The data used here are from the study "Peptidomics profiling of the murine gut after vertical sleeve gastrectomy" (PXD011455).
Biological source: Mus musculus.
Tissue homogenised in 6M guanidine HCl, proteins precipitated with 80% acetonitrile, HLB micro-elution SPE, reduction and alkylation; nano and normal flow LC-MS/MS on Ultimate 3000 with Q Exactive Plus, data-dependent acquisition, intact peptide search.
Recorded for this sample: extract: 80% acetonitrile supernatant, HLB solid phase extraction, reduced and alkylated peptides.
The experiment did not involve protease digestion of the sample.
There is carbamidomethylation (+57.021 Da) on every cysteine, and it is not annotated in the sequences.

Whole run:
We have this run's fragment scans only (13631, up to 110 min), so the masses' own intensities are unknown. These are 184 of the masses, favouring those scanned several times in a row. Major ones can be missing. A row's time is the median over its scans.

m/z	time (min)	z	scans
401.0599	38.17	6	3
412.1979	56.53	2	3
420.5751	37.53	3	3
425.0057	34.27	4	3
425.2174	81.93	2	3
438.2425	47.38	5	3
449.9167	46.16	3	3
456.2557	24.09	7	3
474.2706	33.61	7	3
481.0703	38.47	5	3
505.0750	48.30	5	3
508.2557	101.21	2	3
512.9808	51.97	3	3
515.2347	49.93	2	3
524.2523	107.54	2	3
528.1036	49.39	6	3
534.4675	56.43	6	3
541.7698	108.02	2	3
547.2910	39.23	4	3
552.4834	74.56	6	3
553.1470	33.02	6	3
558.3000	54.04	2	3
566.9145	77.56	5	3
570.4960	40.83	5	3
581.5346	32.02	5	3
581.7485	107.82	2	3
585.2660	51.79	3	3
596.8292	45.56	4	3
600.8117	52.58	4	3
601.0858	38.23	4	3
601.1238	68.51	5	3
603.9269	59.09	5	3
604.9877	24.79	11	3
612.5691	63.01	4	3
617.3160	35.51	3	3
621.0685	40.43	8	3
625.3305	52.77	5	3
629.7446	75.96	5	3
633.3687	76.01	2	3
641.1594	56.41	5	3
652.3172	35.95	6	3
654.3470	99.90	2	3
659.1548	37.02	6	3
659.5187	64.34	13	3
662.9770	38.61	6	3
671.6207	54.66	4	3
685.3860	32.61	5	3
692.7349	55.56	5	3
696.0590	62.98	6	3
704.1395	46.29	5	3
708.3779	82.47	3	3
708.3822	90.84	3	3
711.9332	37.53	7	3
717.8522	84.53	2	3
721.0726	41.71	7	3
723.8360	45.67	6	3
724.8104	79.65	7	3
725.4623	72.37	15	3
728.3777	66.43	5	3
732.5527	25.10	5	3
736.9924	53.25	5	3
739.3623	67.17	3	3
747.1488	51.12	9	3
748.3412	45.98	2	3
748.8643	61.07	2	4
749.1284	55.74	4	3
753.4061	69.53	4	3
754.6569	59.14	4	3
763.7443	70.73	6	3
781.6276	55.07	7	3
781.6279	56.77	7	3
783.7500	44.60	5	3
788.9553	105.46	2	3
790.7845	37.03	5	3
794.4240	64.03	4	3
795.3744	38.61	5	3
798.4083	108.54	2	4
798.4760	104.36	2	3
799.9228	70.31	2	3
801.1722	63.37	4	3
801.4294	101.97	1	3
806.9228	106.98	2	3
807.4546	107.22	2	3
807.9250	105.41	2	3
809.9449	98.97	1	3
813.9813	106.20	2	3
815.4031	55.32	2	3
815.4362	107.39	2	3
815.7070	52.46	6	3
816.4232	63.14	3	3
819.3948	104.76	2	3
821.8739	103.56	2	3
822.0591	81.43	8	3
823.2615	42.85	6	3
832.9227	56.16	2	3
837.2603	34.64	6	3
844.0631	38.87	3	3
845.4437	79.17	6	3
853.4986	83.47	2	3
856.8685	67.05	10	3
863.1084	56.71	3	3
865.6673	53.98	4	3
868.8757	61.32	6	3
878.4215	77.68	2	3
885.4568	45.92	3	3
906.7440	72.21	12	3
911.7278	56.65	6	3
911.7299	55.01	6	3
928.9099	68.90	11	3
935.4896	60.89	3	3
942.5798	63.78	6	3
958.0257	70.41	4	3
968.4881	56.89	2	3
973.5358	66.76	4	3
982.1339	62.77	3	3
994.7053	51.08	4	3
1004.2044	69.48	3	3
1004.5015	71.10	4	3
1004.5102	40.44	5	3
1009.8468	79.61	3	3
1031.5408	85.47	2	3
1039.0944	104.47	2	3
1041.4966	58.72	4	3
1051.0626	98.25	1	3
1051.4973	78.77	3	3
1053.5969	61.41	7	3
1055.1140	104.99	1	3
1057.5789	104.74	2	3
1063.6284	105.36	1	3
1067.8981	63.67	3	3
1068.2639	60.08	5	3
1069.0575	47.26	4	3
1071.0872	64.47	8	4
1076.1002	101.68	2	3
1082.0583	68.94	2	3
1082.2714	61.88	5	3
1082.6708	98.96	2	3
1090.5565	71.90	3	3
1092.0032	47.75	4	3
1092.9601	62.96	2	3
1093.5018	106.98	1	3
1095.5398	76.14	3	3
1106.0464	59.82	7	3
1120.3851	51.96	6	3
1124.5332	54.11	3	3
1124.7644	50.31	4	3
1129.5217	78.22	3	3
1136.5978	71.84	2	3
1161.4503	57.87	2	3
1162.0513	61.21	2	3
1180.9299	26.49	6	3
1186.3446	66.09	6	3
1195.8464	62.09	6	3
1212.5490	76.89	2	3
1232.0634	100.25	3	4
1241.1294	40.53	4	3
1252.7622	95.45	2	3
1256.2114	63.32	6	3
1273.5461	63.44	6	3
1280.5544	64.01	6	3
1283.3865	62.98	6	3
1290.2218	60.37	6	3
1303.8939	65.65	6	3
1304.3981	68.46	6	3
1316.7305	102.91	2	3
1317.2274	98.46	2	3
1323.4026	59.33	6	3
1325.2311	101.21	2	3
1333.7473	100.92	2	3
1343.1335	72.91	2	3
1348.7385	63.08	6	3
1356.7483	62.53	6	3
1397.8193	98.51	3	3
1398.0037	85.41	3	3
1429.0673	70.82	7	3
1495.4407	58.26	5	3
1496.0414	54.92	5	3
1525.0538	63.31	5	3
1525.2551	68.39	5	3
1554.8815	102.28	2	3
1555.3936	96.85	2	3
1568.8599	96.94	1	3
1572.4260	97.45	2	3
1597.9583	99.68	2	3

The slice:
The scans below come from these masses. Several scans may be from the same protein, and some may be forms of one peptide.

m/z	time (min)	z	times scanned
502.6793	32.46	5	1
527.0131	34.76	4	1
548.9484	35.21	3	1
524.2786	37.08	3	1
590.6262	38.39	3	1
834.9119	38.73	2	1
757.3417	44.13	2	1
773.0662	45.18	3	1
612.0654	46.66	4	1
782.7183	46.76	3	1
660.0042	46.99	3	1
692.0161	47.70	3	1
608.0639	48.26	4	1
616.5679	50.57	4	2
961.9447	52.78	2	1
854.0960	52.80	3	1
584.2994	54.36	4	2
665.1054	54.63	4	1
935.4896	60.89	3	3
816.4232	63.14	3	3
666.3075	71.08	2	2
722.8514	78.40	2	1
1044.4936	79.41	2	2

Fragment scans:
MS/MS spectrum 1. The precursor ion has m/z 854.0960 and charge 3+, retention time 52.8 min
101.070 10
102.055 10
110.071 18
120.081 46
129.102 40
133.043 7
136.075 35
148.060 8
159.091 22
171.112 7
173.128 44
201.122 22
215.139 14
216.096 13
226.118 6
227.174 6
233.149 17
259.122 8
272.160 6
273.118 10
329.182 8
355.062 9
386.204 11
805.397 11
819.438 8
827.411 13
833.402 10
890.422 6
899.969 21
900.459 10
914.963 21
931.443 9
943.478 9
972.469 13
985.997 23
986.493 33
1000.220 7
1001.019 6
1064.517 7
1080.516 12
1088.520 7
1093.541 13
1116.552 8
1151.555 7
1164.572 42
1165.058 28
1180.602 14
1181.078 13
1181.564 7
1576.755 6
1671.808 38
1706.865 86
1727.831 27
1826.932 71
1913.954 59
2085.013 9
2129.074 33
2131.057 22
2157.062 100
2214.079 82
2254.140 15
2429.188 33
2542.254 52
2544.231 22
Candidates, best first:
1) TVALPRSCPSAGTRCLVSGWGNTL	0.90
Ion assignments: {"immonium C(cam)": 133.04, "immonium W": 159.09, "int VA": 171.11, "a2": 173.13, "b2": 201.12, "y2-H2O": 215.14, "int NT": 216.10, "y2": 233.15, "b3": 272.16, "int GNT": 273.12, "y3-H2O": 329.18, "y4-H2O": 386.20, "y8": 833.40, "b19^2": 986.00, "b19^2 isotope": 986.49, "y20^2": 1088.52, "b22^2": 1164.57, "b17": 1826.93, "b18": 1913.95, "a20": 2129.07, "b20": 2157.06, "b21": 2214.08, "b23": 2429.19}

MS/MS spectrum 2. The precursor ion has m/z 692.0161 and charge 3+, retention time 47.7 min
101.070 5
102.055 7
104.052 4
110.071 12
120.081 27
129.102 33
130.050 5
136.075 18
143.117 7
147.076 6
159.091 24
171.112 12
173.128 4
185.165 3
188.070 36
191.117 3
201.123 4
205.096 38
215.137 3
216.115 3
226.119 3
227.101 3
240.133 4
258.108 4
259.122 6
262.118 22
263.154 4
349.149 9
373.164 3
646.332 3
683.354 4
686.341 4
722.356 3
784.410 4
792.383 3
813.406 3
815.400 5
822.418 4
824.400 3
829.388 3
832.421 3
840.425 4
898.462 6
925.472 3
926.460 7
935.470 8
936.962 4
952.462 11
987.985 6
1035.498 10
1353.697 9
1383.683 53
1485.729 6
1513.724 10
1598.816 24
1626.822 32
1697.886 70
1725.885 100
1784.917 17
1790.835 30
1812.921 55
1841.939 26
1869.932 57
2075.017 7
Candidates, best first:
1) VALPRSCPSAGTRCLVSGW	0.99
Ion assignments: {"a2": 143.12, "immonium W": 159.09, "b2": 171.11, "y1": 205.10, "y2": 262.12, "y3": 349.15, "prec-NH3^3": 686.34, "b7": 784.41, "b18-H2O^2": 926.46, "b18^2": 935.47, "y17^2": 952.46, "y18^2": 987.99, "y9": 1035.50, "b13": 1353.70, "a14": 1485.73, "b14": 1513.72, "a15": 1598.82, "b15": 1626.82, "a16": 1697.89, "b16": 1725.89, "a17": 1784.92, "y16": 1790.84, "b17": 1812.92, "a18": 1841.94, "b18": 1869.93}

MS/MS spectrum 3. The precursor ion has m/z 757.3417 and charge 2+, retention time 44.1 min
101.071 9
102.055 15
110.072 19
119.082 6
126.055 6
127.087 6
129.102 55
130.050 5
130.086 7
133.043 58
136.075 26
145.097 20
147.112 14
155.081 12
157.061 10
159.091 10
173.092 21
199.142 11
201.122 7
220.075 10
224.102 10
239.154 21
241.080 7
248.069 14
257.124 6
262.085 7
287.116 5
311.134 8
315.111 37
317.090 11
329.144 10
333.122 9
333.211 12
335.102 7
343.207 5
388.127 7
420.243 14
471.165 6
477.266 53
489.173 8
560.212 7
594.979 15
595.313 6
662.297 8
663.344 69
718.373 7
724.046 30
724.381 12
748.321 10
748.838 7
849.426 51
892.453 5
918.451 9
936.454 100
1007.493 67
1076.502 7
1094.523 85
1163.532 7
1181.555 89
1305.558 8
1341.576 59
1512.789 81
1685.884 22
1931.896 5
Candidates, best first:
1) ATCSSASWWGSSVK	0.99
Ion assignments: {"y1-H2O": 129.10, "y1-NH3": 130.09, "immonium C(cam)": 133.04, "a2": 145.10, "y1": 147.11, "b2-H2O": 155.08, "immonium W": 159.09, "b2": 173.09, "int CS-CO": 220.08, "int CS": 248.07, "int TC": 262.09, "b3-H2O": 315.11, "int CSS-H2O": 317.09, "b3": 333.12, "y3": 333.21, "int CSS": 335.10, "y4": 420.24, "y5": 477.27, "b5-H2O": 489.17, "b6-H2O": 560.21, "y12-H2O^2": 662.30, "y6": 663.34, "y7": 849.43, "y8-H2O": 918.45, "y8": 936.45, "y9": 1007.49, "y10": 1094.52, "y11": 1181.56, "y12": 1341.58}

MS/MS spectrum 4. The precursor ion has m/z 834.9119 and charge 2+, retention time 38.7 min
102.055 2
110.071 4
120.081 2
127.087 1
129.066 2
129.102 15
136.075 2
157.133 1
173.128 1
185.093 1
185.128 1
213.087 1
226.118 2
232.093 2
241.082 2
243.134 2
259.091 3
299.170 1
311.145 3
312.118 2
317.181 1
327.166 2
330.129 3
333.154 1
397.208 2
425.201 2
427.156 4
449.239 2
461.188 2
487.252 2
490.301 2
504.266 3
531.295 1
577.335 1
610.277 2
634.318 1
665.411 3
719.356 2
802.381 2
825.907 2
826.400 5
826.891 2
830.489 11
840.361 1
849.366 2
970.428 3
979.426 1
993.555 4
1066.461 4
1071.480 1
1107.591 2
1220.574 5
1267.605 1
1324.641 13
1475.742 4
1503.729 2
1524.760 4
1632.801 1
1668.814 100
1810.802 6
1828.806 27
Candidates, best first:
1) GSSLGCNYPRKPSVF	0.99
Ion assignments: {"immonium F": 120.08, "immonium Y": 136.08, "b3": 232.09, "b4-H2O": 327.17, "y4": 449.24, "y5": 577.34, "y10^2": 634.32, "int PRKPSV": 665.41, "y12^2": 719.36, "prec-H2O^2": 825.91, "prec-NH3^2": 826.40, "y7": 830.49, "y8": 993.56, "y9": 1107.59, "b11": 1220.57, "y10": 1267.61, "y11": 1324.64, "a14": 1475.74, "b14": 1503.73, "y13": 1524.76, "prec": 1668.81}

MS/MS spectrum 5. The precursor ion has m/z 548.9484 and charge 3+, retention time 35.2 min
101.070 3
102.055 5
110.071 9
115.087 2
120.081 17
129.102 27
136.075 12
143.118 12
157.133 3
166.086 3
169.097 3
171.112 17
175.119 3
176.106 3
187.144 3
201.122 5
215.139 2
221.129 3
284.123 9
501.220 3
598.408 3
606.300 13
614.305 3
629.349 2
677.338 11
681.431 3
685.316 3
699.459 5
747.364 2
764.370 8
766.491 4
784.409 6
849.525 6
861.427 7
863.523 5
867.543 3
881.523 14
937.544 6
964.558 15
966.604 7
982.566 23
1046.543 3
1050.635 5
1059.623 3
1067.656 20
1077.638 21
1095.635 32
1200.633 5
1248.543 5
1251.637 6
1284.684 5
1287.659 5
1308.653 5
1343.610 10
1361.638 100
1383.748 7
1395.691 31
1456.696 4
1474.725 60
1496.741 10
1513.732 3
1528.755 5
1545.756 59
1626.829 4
Compared with scan 2, the neutral mass is about 429.20 Da lighter. The peaks in common include that scan's b2, b7 and b14. Shifted by that mass: that scan's y9 to 606.30 (y5 here), y16 to 1361.64 (y12 here).
Candidates, best first:
1) VALPRSCPSAGTRCL	0.99
Ion assignments: {"a2": 143.12, "b2": 171.11, "int PRSC": 501.22, "y5": 606.30, "y6": 677.34, "y7": 764.37, "b7": 784.41, "y8": 861.43, "y12": 1361.64, "y13": 1474.73, "b14": 1513.73, "y14": 1545.76}

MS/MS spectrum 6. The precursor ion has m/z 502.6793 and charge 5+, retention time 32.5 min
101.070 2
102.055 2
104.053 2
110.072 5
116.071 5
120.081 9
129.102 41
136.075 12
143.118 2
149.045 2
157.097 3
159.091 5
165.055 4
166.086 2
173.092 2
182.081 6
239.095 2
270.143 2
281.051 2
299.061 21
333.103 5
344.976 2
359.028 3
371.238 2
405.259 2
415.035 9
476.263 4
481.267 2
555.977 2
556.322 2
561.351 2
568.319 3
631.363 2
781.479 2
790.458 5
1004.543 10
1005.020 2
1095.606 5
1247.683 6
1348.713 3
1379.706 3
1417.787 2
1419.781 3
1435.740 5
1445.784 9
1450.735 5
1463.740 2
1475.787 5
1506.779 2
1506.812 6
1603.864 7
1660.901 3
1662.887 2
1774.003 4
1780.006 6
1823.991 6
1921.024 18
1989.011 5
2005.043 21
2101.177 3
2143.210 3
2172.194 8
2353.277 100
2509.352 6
Candidates, best first:
1) GVYRIPYGKKNSENIGKRPVAY	0.90
Ion assignments: {"immonium E": 102.06, "a2": 129.10, "immonium Y": 136.08, "b2": 157.10, "y1": 182.08, "int KKN": 371.24, "b4": 476.26, "y7": 790.46, "y19^2": 1095.61, "y13": 1475.79, "y14": 1603.86, "y15": 1660.90, "y16": 1823.99, "y17": 1921.02, "y19-H2O": 2172.19, "y20": 2353.28, "prec": 2509.35}

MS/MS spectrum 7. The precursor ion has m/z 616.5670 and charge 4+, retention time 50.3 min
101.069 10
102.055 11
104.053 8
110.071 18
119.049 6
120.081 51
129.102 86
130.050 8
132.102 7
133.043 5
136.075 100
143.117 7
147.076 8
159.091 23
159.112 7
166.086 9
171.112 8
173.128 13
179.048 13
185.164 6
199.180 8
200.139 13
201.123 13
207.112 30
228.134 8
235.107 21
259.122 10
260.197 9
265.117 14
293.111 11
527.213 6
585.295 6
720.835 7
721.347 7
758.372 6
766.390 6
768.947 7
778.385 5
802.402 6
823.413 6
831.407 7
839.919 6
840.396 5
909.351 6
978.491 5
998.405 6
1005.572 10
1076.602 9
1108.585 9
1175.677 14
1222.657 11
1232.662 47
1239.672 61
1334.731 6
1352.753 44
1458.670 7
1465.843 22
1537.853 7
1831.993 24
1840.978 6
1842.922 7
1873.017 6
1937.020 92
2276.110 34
Candidates, best first:
1) YAYEPSDTALLYDNM(+15.99)KKALKL	0.90
Ion assignments: {"immonium E": 102.06, "immonium M": 104.05, "y1": 132.10, "immonium Y": 136.08, "int KA": 200.14, "a2": 207.11, "b2": 235.11, "y2": 260.20, "int YE-CO": 265.12, "int YE": 293.11, "b4": 527.21, "y13^2": 768.95, "b8-H2O": 909.35, "b9": 998.41, "y9": 1076.60, "y10-CH4SO": 1175.68, "y10-NH3": 1222.66, "y10": 1239.67, "y11-H2O": 1334.73, "y11": 1352.75, "y12": 1465.84, "y17": 1937.02}

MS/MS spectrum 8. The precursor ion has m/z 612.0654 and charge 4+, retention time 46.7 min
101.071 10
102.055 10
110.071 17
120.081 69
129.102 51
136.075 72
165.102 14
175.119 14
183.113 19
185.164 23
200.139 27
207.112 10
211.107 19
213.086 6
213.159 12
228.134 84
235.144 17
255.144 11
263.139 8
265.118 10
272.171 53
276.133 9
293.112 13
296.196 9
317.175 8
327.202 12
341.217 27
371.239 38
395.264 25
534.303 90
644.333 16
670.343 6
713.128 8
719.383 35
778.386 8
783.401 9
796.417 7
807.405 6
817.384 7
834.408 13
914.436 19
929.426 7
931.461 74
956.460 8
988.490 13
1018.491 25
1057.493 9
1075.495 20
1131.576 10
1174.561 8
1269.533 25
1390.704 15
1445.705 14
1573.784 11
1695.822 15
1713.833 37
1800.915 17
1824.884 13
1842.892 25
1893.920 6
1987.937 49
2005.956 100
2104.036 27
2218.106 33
Candidates, best first:
1) LNLVYETTDKHLSPDGQYVPR	0.99
Ion assignments: {"immonium Q": 101.07, "immonium E": 102.06, "immonium H": 110.07, "immonium Y": 136.08, "y1": 175.12, "int LV-CO": 185.16, "a2": 200.14, "b2-NH3": 211.11, "int PD": 213.09, "int LV": 213.16, "b2": 228.13, "int VY-CO": 235.14, "y2-NH3": 255.14, "int VY": 263.14, "int YE-CO": 265.12, "y2": 272.17, "int YE": 293.11, "int NLV": 327.20, "b3": 341.22, "y3": 371.24, "y4": 534.30, "y6": 719.38, "y7-NH3": 817.38, "y7": 834.41, "y8-NH3": 914.44, "y8": 931.46, "y9": 1018.49, "y10": 1131.58, "y16-H2O": 1824.88, "y16": 1842.89, "b17-H2O": 1893.92, "y17-H2O": 1987.94, "y17": 2005.96, "y19": 2218.11}

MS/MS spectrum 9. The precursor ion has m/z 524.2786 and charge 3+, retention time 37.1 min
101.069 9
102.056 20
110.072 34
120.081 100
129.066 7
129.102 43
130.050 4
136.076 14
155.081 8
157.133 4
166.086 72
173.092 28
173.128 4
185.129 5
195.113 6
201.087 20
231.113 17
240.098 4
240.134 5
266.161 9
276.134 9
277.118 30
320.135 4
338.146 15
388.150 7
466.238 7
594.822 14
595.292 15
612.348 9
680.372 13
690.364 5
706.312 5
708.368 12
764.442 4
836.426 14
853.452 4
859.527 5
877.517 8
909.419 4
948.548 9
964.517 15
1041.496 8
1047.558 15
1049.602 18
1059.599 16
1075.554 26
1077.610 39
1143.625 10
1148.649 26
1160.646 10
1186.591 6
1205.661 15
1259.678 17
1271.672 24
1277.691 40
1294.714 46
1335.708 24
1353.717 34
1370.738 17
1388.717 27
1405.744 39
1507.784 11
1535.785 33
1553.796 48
Candidates, best first:
1) AEHKEIQKLAEQF	0.99
Ion assignments: {"immonium E": 102.06, "immonium H": 110.07, "immonium F": 120.08, "int LA-CO": 157.13, "y1": 166.09, "a2": 173.09, "int LA": 185.13, "b2": 201.09, "int HK": 266.16, "y2-H2O": 276.13, "y2-NH3": 277.12, "b3-H2O": 320.14, "b3": 338.15, "b4": 466.24, "b5": 595.29, "a6": 680.37, "b6-H2O": 690.36, "b6": 708.37, "b7": 836.43, "b8": 964.52, "b9-H2O": 1059.60, "b9": 1077.61, "b10": 1148.65, "b11-H2O": 1259.68, "b11": 1277.69, "y11-NH3": 1353.72, "y11": 1370.74, "b12-NH3": 1388.72, "b12": 1405.74}

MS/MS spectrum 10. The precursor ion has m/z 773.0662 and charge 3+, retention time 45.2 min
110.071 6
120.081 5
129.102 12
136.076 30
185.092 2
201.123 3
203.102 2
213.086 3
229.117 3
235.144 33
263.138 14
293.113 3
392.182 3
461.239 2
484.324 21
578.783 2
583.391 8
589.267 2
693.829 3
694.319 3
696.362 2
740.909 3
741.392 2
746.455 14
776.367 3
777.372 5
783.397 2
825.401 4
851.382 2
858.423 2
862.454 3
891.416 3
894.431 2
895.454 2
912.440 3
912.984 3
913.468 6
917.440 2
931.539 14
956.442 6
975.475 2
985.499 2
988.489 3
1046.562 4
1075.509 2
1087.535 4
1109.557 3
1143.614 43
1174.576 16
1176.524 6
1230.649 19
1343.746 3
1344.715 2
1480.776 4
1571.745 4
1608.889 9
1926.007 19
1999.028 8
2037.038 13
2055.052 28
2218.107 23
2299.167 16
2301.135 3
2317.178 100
Candidates, best first:
1) VYETTDKHLSPDGQYVPRIV	0.99
Ion assignments: {"immonium H": 110.07, "immonium Y": 136.08, "int SP": 185.09, "int LS": 201.12, "int TT": 203.10, "int PD": 213.09, "a2": 235.14, "b2": 263.14, "int YE": 293.11, "b3": 392.18, "y4": 484.32, "b10-H2O^2": 578.78, "y5": 583.39, "b12^2": 693.83, "y13^2": 740.91, "y6": 746.46, "b14-H2O^2": 777.37, "y15^2": 862.45, "y16^2": 912.98, "b16^2": 917.44, "y8": 931.54, "b8-H2O": 956.44, "y9": 1046.56, "b9": 1087.54, "y19^2": 1109.56, "y10": 1143.61, "b10": 1174.58, "y11": 1230.65, "y12": 1343.75, "y13": 1480.78, "b14": 1571.75, "y14": 1608.89, "y17": 1926.01, "y18-H2O": 2037.04, "y18": 2055.05, "y19": 2218.11, "prec": 2317.18}

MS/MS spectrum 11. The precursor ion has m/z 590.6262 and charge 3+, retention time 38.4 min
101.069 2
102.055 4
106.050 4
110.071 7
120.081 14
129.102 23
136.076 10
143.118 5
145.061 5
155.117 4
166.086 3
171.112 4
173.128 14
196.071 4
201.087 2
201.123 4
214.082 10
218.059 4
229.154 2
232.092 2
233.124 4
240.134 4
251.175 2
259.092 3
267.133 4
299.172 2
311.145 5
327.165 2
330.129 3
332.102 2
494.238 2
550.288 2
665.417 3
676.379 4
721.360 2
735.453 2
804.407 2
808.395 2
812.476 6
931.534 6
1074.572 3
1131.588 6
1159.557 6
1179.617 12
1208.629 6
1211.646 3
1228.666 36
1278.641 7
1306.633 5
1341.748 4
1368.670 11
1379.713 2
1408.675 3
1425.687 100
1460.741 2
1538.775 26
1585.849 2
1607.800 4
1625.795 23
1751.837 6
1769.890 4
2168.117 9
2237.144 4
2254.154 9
Compared with scan 4, the neutral mass is about 101.05 Da heavier. Recurring here: that scan's b3. Moved by the same mass: scan 4's y4 to 550.29 (y5 here), y7 to 931.53 (y8 here), y9 to 1208.63 (y10 here), y10 to 1368.67 (y11 here), y11 to 1425.69 (y12 here).
Candidates, best first:
1) GSSLGCNYPRKPSVFT	0.99
Ion assignments: {"y1-H2O": 102.06, "immonium F": 120.08, "immonium Y": 136.08, "int LG-CO": 143.12, "b2": 145.06, "int LG": 171.11, "int SL-CO": 173.13, "int SL": 201.12, "b3-H2O": 214.08, "int GC": 218.06, "b3": 232.09, "y2": 267.13, "b4-H2O": 327.17, "int GCN": 332.10, "y5": 550.29, "y14-H2O^2": 804.41, "y8": 931.53, "y10": 1208.63, "y11": 1368.67, "y12-NH3": 1408.68, "y12": 1425.69, "y13": 1538.78, "y14-H2O": 1607.80, "y14": 1625.80}

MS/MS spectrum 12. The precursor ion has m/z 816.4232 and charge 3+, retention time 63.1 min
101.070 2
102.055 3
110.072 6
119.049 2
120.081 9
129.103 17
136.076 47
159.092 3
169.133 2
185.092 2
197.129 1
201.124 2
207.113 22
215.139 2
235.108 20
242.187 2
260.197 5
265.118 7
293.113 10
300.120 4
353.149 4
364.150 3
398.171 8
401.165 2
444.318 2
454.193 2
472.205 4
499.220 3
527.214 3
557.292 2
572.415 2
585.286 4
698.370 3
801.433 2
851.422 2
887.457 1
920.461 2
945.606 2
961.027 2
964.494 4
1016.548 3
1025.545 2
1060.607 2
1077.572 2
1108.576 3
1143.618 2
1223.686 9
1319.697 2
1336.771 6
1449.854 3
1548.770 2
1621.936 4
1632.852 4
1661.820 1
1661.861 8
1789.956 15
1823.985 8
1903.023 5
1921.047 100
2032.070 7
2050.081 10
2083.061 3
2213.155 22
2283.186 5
Relative to scan 7, this peptide measures about 15.99 Da lighter. Recurring here: scan 7's b2, b4 and y2. Shifted by that mass: scan 7's y9 to 1060.61, y10 to 1223.69, y11 to 1336.77, y12 to 1449.85, y17 to 1921.05.
Candidates, best first:
1) YAYEPSDTALLYDNMKKALKL	0.99
Ion assignments: {"immonium E": 102.06, "immonium Y": 136.08, "int PS": 185.09, "a2": 207.11, "b2": 235.11, "y2-H2O": 242.19, "y2": 260.20, "int YE-CO": 265.12, "int YE": 293.11, "int PSD": 300.12, "int AYE": 364.15, "b3": 398.17, "int PSDT": 401.17, "y4": 444.32, "int PSDTA": 472.21, "a4": 499.22, "b4": 527.21, "y5": 572.42, "int PSDTAL": 585.29, "y17^2": 961.03, "y18-H2O^2": 1016.55, "y18^2": 1025.55, "y9": 1060.61, "y10": 1223.69, "y11": 1336.77, "y12": 1449.85, "y14": 1621.94, "y16": 1823.99, "y17-H2O": 1903.02, "y17": 1921.05, "y18-H2O": 2032.07, "y18": 2050.08, "y19": 2213.16}

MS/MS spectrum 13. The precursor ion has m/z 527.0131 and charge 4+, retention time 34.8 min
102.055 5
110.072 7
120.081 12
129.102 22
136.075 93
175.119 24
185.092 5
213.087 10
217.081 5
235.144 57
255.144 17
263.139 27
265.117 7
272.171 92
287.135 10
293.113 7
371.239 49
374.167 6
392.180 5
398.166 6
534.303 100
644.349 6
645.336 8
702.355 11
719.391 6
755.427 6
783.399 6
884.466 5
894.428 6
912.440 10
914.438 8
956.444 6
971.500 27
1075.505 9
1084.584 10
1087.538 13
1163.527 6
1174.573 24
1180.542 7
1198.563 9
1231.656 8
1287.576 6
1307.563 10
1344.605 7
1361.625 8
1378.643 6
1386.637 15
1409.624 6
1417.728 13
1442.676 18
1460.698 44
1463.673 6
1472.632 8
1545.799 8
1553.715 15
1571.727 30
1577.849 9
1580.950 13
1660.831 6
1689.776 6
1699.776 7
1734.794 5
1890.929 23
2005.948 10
Against scan 10, the neutral mass is about 212.15 Da lighter. Shared peaks include that scan's b2, b3, b9, b10 and b14. Moved by the same mass: scan 10's y4 to 272.17 (y2 here), y5 to 371.24 (y3 here), y6 to 534.30 (y4 here), y19 to 2005.95 (y17 here).
Candidates, best first:
1) VYETTDKHLSPDGQYVPR	0.99
Ion assignments: {"immonium E": 102.06, "immonium H": 110.07, "immonium Y": 136.08, "y1": 175.12, "int SP": 185.09, "int PD": 213.09, "int TD": 217.08, "a2": 235.14, "y2-NH3": 255.14, "b2": 263.14, "int YE-CO": 265.12, "y2": 272.17, "int YE": 293.11, "y3": 371.24, "b3-H2O": 374.17, "b3": 392.18, "int PDGQ": 398.17, "y4": 534.30, "y5-NH3": 645.34, "y6-NH3": 702.36, "y8-NH3": 914.44, "b8-H2O": 956.44, "b9": 1087.54, "b10": 1174.57, "b12": 1386.64, "b14-H2O": 1553.72, "b14": 1571.73, "b15": 1734.79, "y17": 2005.95}

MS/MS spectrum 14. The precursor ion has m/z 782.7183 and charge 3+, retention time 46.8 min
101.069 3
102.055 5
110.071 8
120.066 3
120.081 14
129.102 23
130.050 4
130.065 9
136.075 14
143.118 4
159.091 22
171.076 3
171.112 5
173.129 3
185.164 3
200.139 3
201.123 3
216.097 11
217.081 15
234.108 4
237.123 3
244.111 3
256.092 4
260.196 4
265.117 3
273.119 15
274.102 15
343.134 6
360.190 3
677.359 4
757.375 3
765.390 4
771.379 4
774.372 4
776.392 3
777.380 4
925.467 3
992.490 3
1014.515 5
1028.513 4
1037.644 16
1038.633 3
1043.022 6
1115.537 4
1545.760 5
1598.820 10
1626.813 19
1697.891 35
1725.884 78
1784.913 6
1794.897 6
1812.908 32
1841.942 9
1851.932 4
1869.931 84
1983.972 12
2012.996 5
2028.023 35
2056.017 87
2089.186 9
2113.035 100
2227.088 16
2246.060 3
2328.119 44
Compared with scan 2, the neutral mass is about 272.11 Da heavier. Recurring here: that scan's b2, b15, b16, b17 and b18.
Candidates, best first:
1) VALPRSCPSAGTRCLVSGWGNT	0.90
Ion assignments: {"y1-H2O": 102.06, "y1": 120.07, "a2": 143.12, "immonium W": 159.09, "b2": 171.11, "y2-H2O": 216.10, "y2-NH3": 217.08, "y2": 234.11, "y3-H2O": 273.12, "y3-NH3": 274.10, "b13^2": 677.36, "b14^2": 757.38, "b19^2": 1028.51, "y21-NH3^2": 1115.54, "a15": 1598.82, "b15": 1626.81, "a16": 1697.89, "b16": 1725.88, "a17": 1784.91, "b17-H2O": 1794.90, "b17": 1812.91, "a18": 1841.94, "b18-H2O": 1851.93, "b18": 1869.93, "a19": 2028.02, "b19": 2056.02, "b20": 2113.04, "b21": 2227.09}

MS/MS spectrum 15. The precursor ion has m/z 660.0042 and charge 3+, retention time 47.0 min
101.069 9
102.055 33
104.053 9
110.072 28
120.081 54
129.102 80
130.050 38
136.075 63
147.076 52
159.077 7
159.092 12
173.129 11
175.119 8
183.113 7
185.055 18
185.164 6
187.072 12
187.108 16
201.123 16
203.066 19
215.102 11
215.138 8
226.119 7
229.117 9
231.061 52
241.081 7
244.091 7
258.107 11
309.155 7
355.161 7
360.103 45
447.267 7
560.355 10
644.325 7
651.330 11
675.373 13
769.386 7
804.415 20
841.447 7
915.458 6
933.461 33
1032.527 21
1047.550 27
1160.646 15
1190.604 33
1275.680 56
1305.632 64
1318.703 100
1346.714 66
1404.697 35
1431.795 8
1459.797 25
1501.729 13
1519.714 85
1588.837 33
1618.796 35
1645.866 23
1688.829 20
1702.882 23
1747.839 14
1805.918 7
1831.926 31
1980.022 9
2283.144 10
Candidates, best first:
1) IQVRLGEHNIDALEGGEQ	0.99
Ion assignments: {"immonium Q": 101.07, "immonium E": 102.06, "immonium H": 110.07, "y1-NH3": 130.05, "y1": 147.08, "int EGG": 244.09, "y2-H2O": 258.11, "b10": 1160.65, "b11": 1275.68, "b12": 1346.71, "a13": 1431.80, "b13": 1459.80, "b14": 1588.84, "b15": 1645.87, "b16": 1702.88, "b17": 1831.93}

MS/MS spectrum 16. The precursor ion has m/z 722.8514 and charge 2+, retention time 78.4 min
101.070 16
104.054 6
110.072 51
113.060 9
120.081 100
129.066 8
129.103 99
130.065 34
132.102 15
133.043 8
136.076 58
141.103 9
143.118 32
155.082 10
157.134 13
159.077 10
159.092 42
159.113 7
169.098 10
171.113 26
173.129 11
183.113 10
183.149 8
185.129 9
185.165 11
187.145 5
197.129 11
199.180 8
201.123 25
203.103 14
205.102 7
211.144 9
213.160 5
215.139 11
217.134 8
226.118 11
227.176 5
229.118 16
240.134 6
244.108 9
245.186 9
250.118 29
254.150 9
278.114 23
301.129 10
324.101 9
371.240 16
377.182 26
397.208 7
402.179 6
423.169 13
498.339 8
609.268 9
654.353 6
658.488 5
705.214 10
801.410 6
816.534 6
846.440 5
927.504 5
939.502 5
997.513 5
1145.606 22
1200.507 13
Candidates, best first:
1) NYVCYVTGWGLL	0.65
Ion assignments: {"y1": 132.10, "immonium C(cam)": 133.04, "immonium Y": 136.08, "immonium W": 159.09, "y2-H2O": 227.18, "y2": 245.19, "a2": 250.12, "b2": 278.11, "int GWG": 301.13, "b3": 377.18, "int TGWG": 402.18, "int YVC": 423.17, "b10": 1200.51}

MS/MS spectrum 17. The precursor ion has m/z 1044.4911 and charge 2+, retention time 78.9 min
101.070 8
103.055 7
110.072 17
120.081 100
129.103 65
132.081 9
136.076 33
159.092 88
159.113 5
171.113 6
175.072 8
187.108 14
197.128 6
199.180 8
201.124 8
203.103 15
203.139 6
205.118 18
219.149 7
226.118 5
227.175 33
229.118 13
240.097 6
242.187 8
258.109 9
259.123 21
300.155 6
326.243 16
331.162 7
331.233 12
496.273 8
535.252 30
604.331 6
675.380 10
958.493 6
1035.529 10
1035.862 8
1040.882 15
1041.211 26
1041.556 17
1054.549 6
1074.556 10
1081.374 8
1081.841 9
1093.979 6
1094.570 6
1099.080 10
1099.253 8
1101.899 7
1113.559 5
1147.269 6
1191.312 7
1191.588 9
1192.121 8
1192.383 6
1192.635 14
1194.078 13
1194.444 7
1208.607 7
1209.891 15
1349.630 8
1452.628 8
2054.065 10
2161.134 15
Candidates, best first:
1) LLVVDYATCSSASWWGSSV	0.90
Ion assignments: {"immonium Y": 136.08, "immonium W": 159.09, "y2-H2O": 187.11, "a2": 199.18, "y2": 205.12, "b2": 227.18, "b3": 326.24, "y4-H2O": 331.16, "y5": 535.25, "b9": 1035.53, "b13-H2O": 1349.63}

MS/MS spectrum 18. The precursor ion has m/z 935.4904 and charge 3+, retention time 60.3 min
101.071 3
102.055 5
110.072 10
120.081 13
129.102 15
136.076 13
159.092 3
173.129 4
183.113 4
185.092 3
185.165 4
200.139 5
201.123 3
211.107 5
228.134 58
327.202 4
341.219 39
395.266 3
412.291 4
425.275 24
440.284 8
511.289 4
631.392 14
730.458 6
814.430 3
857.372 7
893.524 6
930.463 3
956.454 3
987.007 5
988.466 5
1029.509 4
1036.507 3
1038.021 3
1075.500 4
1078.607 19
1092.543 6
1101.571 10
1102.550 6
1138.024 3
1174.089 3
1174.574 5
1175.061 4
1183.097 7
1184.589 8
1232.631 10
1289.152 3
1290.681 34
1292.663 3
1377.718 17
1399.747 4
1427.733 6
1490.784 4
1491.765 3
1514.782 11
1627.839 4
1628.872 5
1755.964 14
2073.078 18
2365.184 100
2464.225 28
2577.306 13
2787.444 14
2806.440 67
Compared with scan 8, this peptide measures about 359.22 Da heavier. Shared peaks include scan 8's b2 and b3. Moved by the same mass: that scan's y2 to 631.39 (y5 here), y3 to 730.46 (y6 here), y4 to 893.52 (y7 here), y6 to 1078.61 (y9 here), y8 to 1290.68 (y11 here).
Candidates, best first:
1) LNLVYETTDKHLSPDGQYVPRIVF	0.99
Ion assignments: {"immonium Q": 101.07, "immonium E": 102.06, "immonium H": 110.07, "immonium F": 120.08, "immonium Y": 136.08, "int LS-CO": 173.13, "int LS-H2O": 183.11, "int SP": 185.09, "a2": 200.14, "int LS": 201.12, "b2-NH3": 211.11, "b2": 228.13, "int NLV": 327.20, "b3": 341.22, "a4": 412.29, "b4": 440.28, "y8^2": 511.29, "y5": 631.39, "y6": 730.46, "y14^2": 814.43, "y7": 893.52, "b18-NH3^2": 1029.51, "b18^2": 1038.02, "y9": 1078.61, "y19-H2O^2": 1092.54, "y19^2": 1101.57, "y20-H2O^2": 1174.09, "y20-NH3^2": 1174.57, "y20^2": 1183.10, "y21^2": 1232.63, "y22^2": 1289.15, "y11": 1290.68, "y12": 1377.72, "a12": 1399.75, "b12": 1427.73, "y13": 1490.78, "b13": 1514.78, "y14": 1627.84, "y15": 1755.96, "y18": 2073.08, "y20": 2365.18, "y21": 2464.23, "y22": 2577.31}

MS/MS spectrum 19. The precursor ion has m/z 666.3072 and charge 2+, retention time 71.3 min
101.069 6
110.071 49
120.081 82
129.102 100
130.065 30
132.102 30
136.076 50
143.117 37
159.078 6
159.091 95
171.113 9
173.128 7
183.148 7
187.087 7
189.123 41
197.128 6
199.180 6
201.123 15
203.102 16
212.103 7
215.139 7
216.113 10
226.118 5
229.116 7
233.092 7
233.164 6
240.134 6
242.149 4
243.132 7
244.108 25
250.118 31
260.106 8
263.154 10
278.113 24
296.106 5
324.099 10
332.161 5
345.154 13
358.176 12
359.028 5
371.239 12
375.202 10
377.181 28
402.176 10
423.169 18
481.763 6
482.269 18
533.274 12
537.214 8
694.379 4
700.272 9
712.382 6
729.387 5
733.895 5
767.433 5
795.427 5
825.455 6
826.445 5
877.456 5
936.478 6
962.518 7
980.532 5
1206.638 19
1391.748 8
Candidates, best first:
1) NYVCYVTGWGL	0.99
Ion assignments: {"y1": 132.10, "immonium Y": 136.08, "immonium W": 159.09, "y2-H2O": 171.11, "y2": 189.12, "a2": 250.12, "b2-H2O": 260.11, "b2": 278.11, "int TGW": 345.15, "y3": 375.20, "b3": 377.18, "int TGWG": 402.18, "int YVC": 423.17, "y5": 533.27, "b4": 537.21, "b5": 700.27}

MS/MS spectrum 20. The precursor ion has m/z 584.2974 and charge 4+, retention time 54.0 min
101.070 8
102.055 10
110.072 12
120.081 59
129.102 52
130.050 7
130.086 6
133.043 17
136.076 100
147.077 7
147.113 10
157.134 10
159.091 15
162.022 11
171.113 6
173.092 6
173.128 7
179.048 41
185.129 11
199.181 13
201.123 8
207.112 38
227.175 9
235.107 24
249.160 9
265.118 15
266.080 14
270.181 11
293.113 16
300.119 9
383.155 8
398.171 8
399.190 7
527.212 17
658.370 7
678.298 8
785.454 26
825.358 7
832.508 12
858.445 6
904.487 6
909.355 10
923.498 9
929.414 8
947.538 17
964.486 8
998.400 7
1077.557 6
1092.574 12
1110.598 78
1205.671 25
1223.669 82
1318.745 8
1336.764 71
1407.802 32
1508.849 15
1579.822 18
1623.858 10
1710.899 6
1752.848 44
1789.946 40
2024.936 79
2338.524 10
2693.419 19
Relative to scan 12, this peptide measures about 113.09 Da lighter. Shared peaks include that scan's b2, b3 and b4. Moved by the same mass: that scan's y2 to 147.11 (y1 here), y9 to 947.54 (y8 here), y10 to 1110.60 (y9 here), y11 to 1223.67 (y10 here), y12 to 1336.76 (y11 here).
Candidates, best first:
1) YAYEPSDTALLYDNMKKALK	0.99
Ion assignments: {"immonium E": 102.06, "y1-H2O": 129.10, "y1-NH3": 130.09, "immonium Y": 136.08, "y1": 147.11, "int AL-CO": 157.13, "int TA": 173.09, "int AL": 185.13, "int LL-CO": 199.18, "a2": 207.11, "int LL": 227.18, "b2": 235.11, "int YE-CO": 265.12, "int YE": 293.11, "int PSD": 300.12, "b3": 398.17, "b4": 527.21, "y7": 832.51, "y16^2": 904.49, "b8-H2O": 909.36, "b16-H2O^2": 929.41, "y8": 947.54, "b9": 998.40, "y19-NH3^2": 1077.56, "y9-H2O": 1092.57, "y9": 1110.60, "y10-H2O": 1205.67, "y10": 1223.67, "y11-H2O": 1318.75, "y11": 1336.76, "y12": 1407.80, "y13": 1508.85, "y14": 1623.86, "y15": 1710.90, "y16-H2O": 1789.95}

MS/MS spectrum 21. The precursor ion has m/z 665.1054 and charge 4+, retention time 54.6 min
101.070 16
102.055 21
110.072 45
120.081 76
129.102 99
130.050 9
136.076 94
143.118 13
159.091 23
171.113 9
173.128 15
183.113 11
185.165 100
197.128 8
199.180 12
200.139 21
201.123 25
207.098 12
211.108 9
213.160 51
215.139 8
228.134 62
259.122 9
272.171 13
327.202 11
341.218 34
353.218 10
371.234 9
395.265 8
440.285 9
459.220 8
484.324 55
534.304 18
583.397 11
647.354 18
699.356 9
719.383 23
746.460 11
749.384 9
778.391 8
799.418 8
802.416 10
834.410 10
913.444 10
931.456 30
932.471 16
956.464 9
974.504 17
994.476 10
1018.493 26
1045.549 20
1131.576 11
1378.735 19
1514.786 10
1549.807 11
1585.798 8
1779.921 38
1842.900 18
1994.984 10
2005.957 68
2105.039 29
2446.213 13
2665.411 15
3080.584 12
Against scan 8, the neutral mass is about 212.16 Da heavier. Recurring here: that scan's y4, y6, y7, y8, y9, y10, y16 and y17. Moved by the same mass: scan 8's b2 to 440.29 (b4 here).
Candidates, best first:
1) VLLNLVYETTDKHLSPDGQYVPR	0.99
Ion assignments: {"immonium Q": 101.07, "immonium E": 102.06, "immonium H": 110.07, "immonium Y": 136.08, "int LS-CO": 173.13, "int LS-H2O": 183.11, "a2": 185.17, "int VP": 197.13, "int LN-CO": 200.14, "int LS": 201.12, "b2": 213.16, "int LN": 228.13, "y2": 272.17, "int NLV": 327.20, "int LLN": 341.22, "b4": 440.29, "y4": 534.30, "y6": 719.38, "y7": 834.41, "y8-H2O": 913.44, "y8": 931.46, "y17-H2O^2": 994.48, "y9": 1018.49, "y10": 1131.58, "y16": 1842.90, "y17": 2005.96, "y18": 2105.04}

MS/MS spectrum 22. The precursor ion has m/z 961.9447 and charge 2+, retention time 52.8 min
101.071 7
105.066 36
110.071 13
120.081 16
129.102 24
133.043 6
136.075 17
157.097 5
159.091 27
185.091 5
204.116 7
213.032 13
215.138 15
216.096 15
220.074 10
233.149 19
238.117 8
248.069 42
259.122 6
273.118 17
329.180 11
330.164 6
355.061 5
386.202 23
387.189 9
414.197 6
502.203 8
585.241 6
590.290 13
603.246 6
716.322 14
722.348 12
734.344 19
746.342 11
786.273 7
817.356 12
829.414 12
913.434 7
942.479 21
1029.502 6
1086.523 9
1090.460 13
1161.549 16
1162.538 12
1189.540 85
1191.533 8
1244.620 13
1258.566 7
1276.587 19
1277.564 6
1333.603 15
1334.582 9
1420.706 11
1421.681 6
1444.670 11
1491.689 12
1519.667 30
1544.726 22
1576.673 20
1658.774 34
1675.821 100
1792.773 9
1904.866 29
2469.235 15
Against scan 1, this peptide measures about 637.39 Da lighter. Recurring here: scan 1's y2. Moved by the same mass: that scan's b17 to 1189.54 (b11 here), b18 to 1276.59 (b12 here), b20 to 1519.67 (b14 here), b21 to 1576.67 (b15 here).
Candidates, best first:
1) SCPSAGTRCLVSGWGNTL	0.99
Ion assignments: {"immonium C(cam)": 133.04, "int PS-CO": 157.10, "immonium W": 159.09, "int PS": 185.09, "y2-H2O": 215.14, "int NT": 216.10, "a2": 220.07, "y2": 233.15, "b2": 248.07, "int GNT": 273.12, "y3-H2O": 329.18, "y3-NH3": 330.16, "y4-H2O": 386.20, "y4-NH3": 387.19, "int PSAGT": 414.20, "y5": 590.29, "y7": 734.34, "b8": 817.36, "y16-H2O^2": 829.41, "b10": 1090.46, "a11": 1161.55, "b11": 1189.54, "y11-H2O": 1244.62, "b12-H2O": 1258.57, "b12": 1276.59, "b13": 1333.60, "y13": 1420.71, "b14": 1519.67, "b15": 1576.67, "y16-NH3": 1658.77, "y16": 1675.82}

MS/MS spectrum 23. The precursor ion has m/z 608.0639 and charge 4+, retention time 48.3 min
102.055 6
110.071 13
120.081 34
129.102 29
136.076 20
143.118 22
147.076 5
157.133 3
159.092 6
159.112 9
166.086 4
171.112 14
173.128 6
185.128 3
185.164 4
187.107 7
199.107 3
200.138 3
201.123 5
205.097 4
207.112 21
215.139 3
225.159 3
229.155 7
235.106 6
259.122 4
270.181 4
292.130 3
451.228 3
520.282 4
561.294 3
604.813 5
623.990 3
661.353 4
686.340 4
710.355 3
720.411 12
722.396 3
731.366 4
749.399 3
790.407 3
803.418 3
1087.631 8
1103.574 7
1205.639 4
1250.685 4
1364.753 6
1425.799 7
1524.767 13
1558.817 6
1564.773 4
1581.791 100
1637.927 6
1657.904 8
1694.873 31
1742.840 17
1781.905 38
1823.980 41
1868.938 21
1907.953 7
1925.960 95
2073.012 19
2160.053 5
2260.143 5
Candidates, best first:
1) GIVSFGSSLGCNYPRKPSVFTR	0.99
Ion assignments: {"immonium F": 120.08, "immonium Y": 136.08, "a2": 143.12, "int VS-CO": 159.11, "b2": 171.11, "int SL-CO": 173.13, "int VS": 187.11, "int SL": 201.12, "int FG": 205.10, "int SF-CO": 207.11, "int SF": 235.11, "b3": 270.18, "int SFG": 292.13, "y9": 1087.63, "y10": 1250.69, "y12": 1524.77, "y13-NH3": 1564.77, "y13": 1581.79, "y14": 1694.87, "y15": 1781.91, "y16": 1868.94, "b18": 1907.95, "y17": 1925.96, "y18": 2073.01, "y19": 2160.05}

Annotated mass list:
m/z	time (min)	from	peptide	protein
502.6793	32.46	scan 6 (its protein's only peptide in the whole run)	GVYRIPYGKKNSENIGKRPVAY	Lipf (rests on one peptide)
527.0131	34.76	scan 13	VYETTDKHLSPDGQYVPR	Agr2
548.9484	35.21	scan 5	VALPRSCPSAGTRCL	Prss3b
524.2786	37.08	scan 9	AEHKEIQKLAEQF	Agr2
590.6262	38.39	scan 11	GSSLGCNYPRKPSVFT	Cela2a
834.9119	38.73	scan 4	GSSLGCNYPRKPSVF	Cela2a
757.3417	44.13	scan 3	ATCSSASWWGSSVK	Cela2a
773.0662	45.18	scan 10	VYETTDKHLSPDGQYVPRIV	Agr2
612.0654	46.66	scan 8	LNLVYETTDKHLSPDGQYVPR	Agr2
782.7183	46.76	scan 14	VALPRSCPSAGTRCLVSGWGNT	Prss3b
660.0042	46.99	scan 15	IQVRLGEHNIDALEGGEQ	Prss3b
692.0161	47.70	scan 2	VALPRSCPSAGTRCLVSGW	Prss3b
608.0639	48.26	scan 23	GIVSFGSSLGCNYPRKPSVFTR	Cela2a
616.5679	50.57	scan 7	YAYEPSDTALLYDNM(+15.99)KKALKL	Agr2
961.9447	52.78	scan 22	SCPSAGTRCLVSGWGNTL	Prss3b
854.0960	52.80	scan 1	TVALPRSCPSAGTRCLVSGWGNTL	Prss3b
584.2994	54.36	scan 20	YAYEPSDTALLYDNMKKALK	Agr2
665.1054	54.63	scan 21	VLLNLVYETTDKHLSPDGQYVPR	Agr2
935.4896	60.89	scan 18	LNLVYETTDKHLSPDGQYVPRIVF	Agr2
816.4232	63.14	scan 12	YAYEPSDTALLYDNMKKALKL	Agr2
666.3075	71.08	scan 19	NYVCYVTGWGL	Cela2a
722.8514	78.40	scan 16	NYVCYVTGWGLL (uncertain)	Cela2a, if the peptide is right
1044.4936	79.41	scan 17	LLVVDYATCSSASWWGSSV	Cela2a

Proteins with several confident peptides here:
- Scans 1, 2, 5, 14, 15 and 22: 6 peptides of trypsin (Prss3b, Q9CPN9). These scans cover residues 70-87 and 126-149 of its 247 residues.
- Scans 3, 4, 11, 17, 19 and 23: 6 peptides of Chymotrypsin-like elastase family member 2A (Cela2a, P05208). These scans cover residues 154-164, 180-199 and 235-256 of its 271 residues. Scan 16 may belong here too.
- Scans 7, 8, 9, 10, 12, 13, 18, 20 and 21: 8 peptides of Anterior gradient protein 2 homolog (Agr2, O88312). These scans cover residues 92-130 and 150-170 of its 175 residues.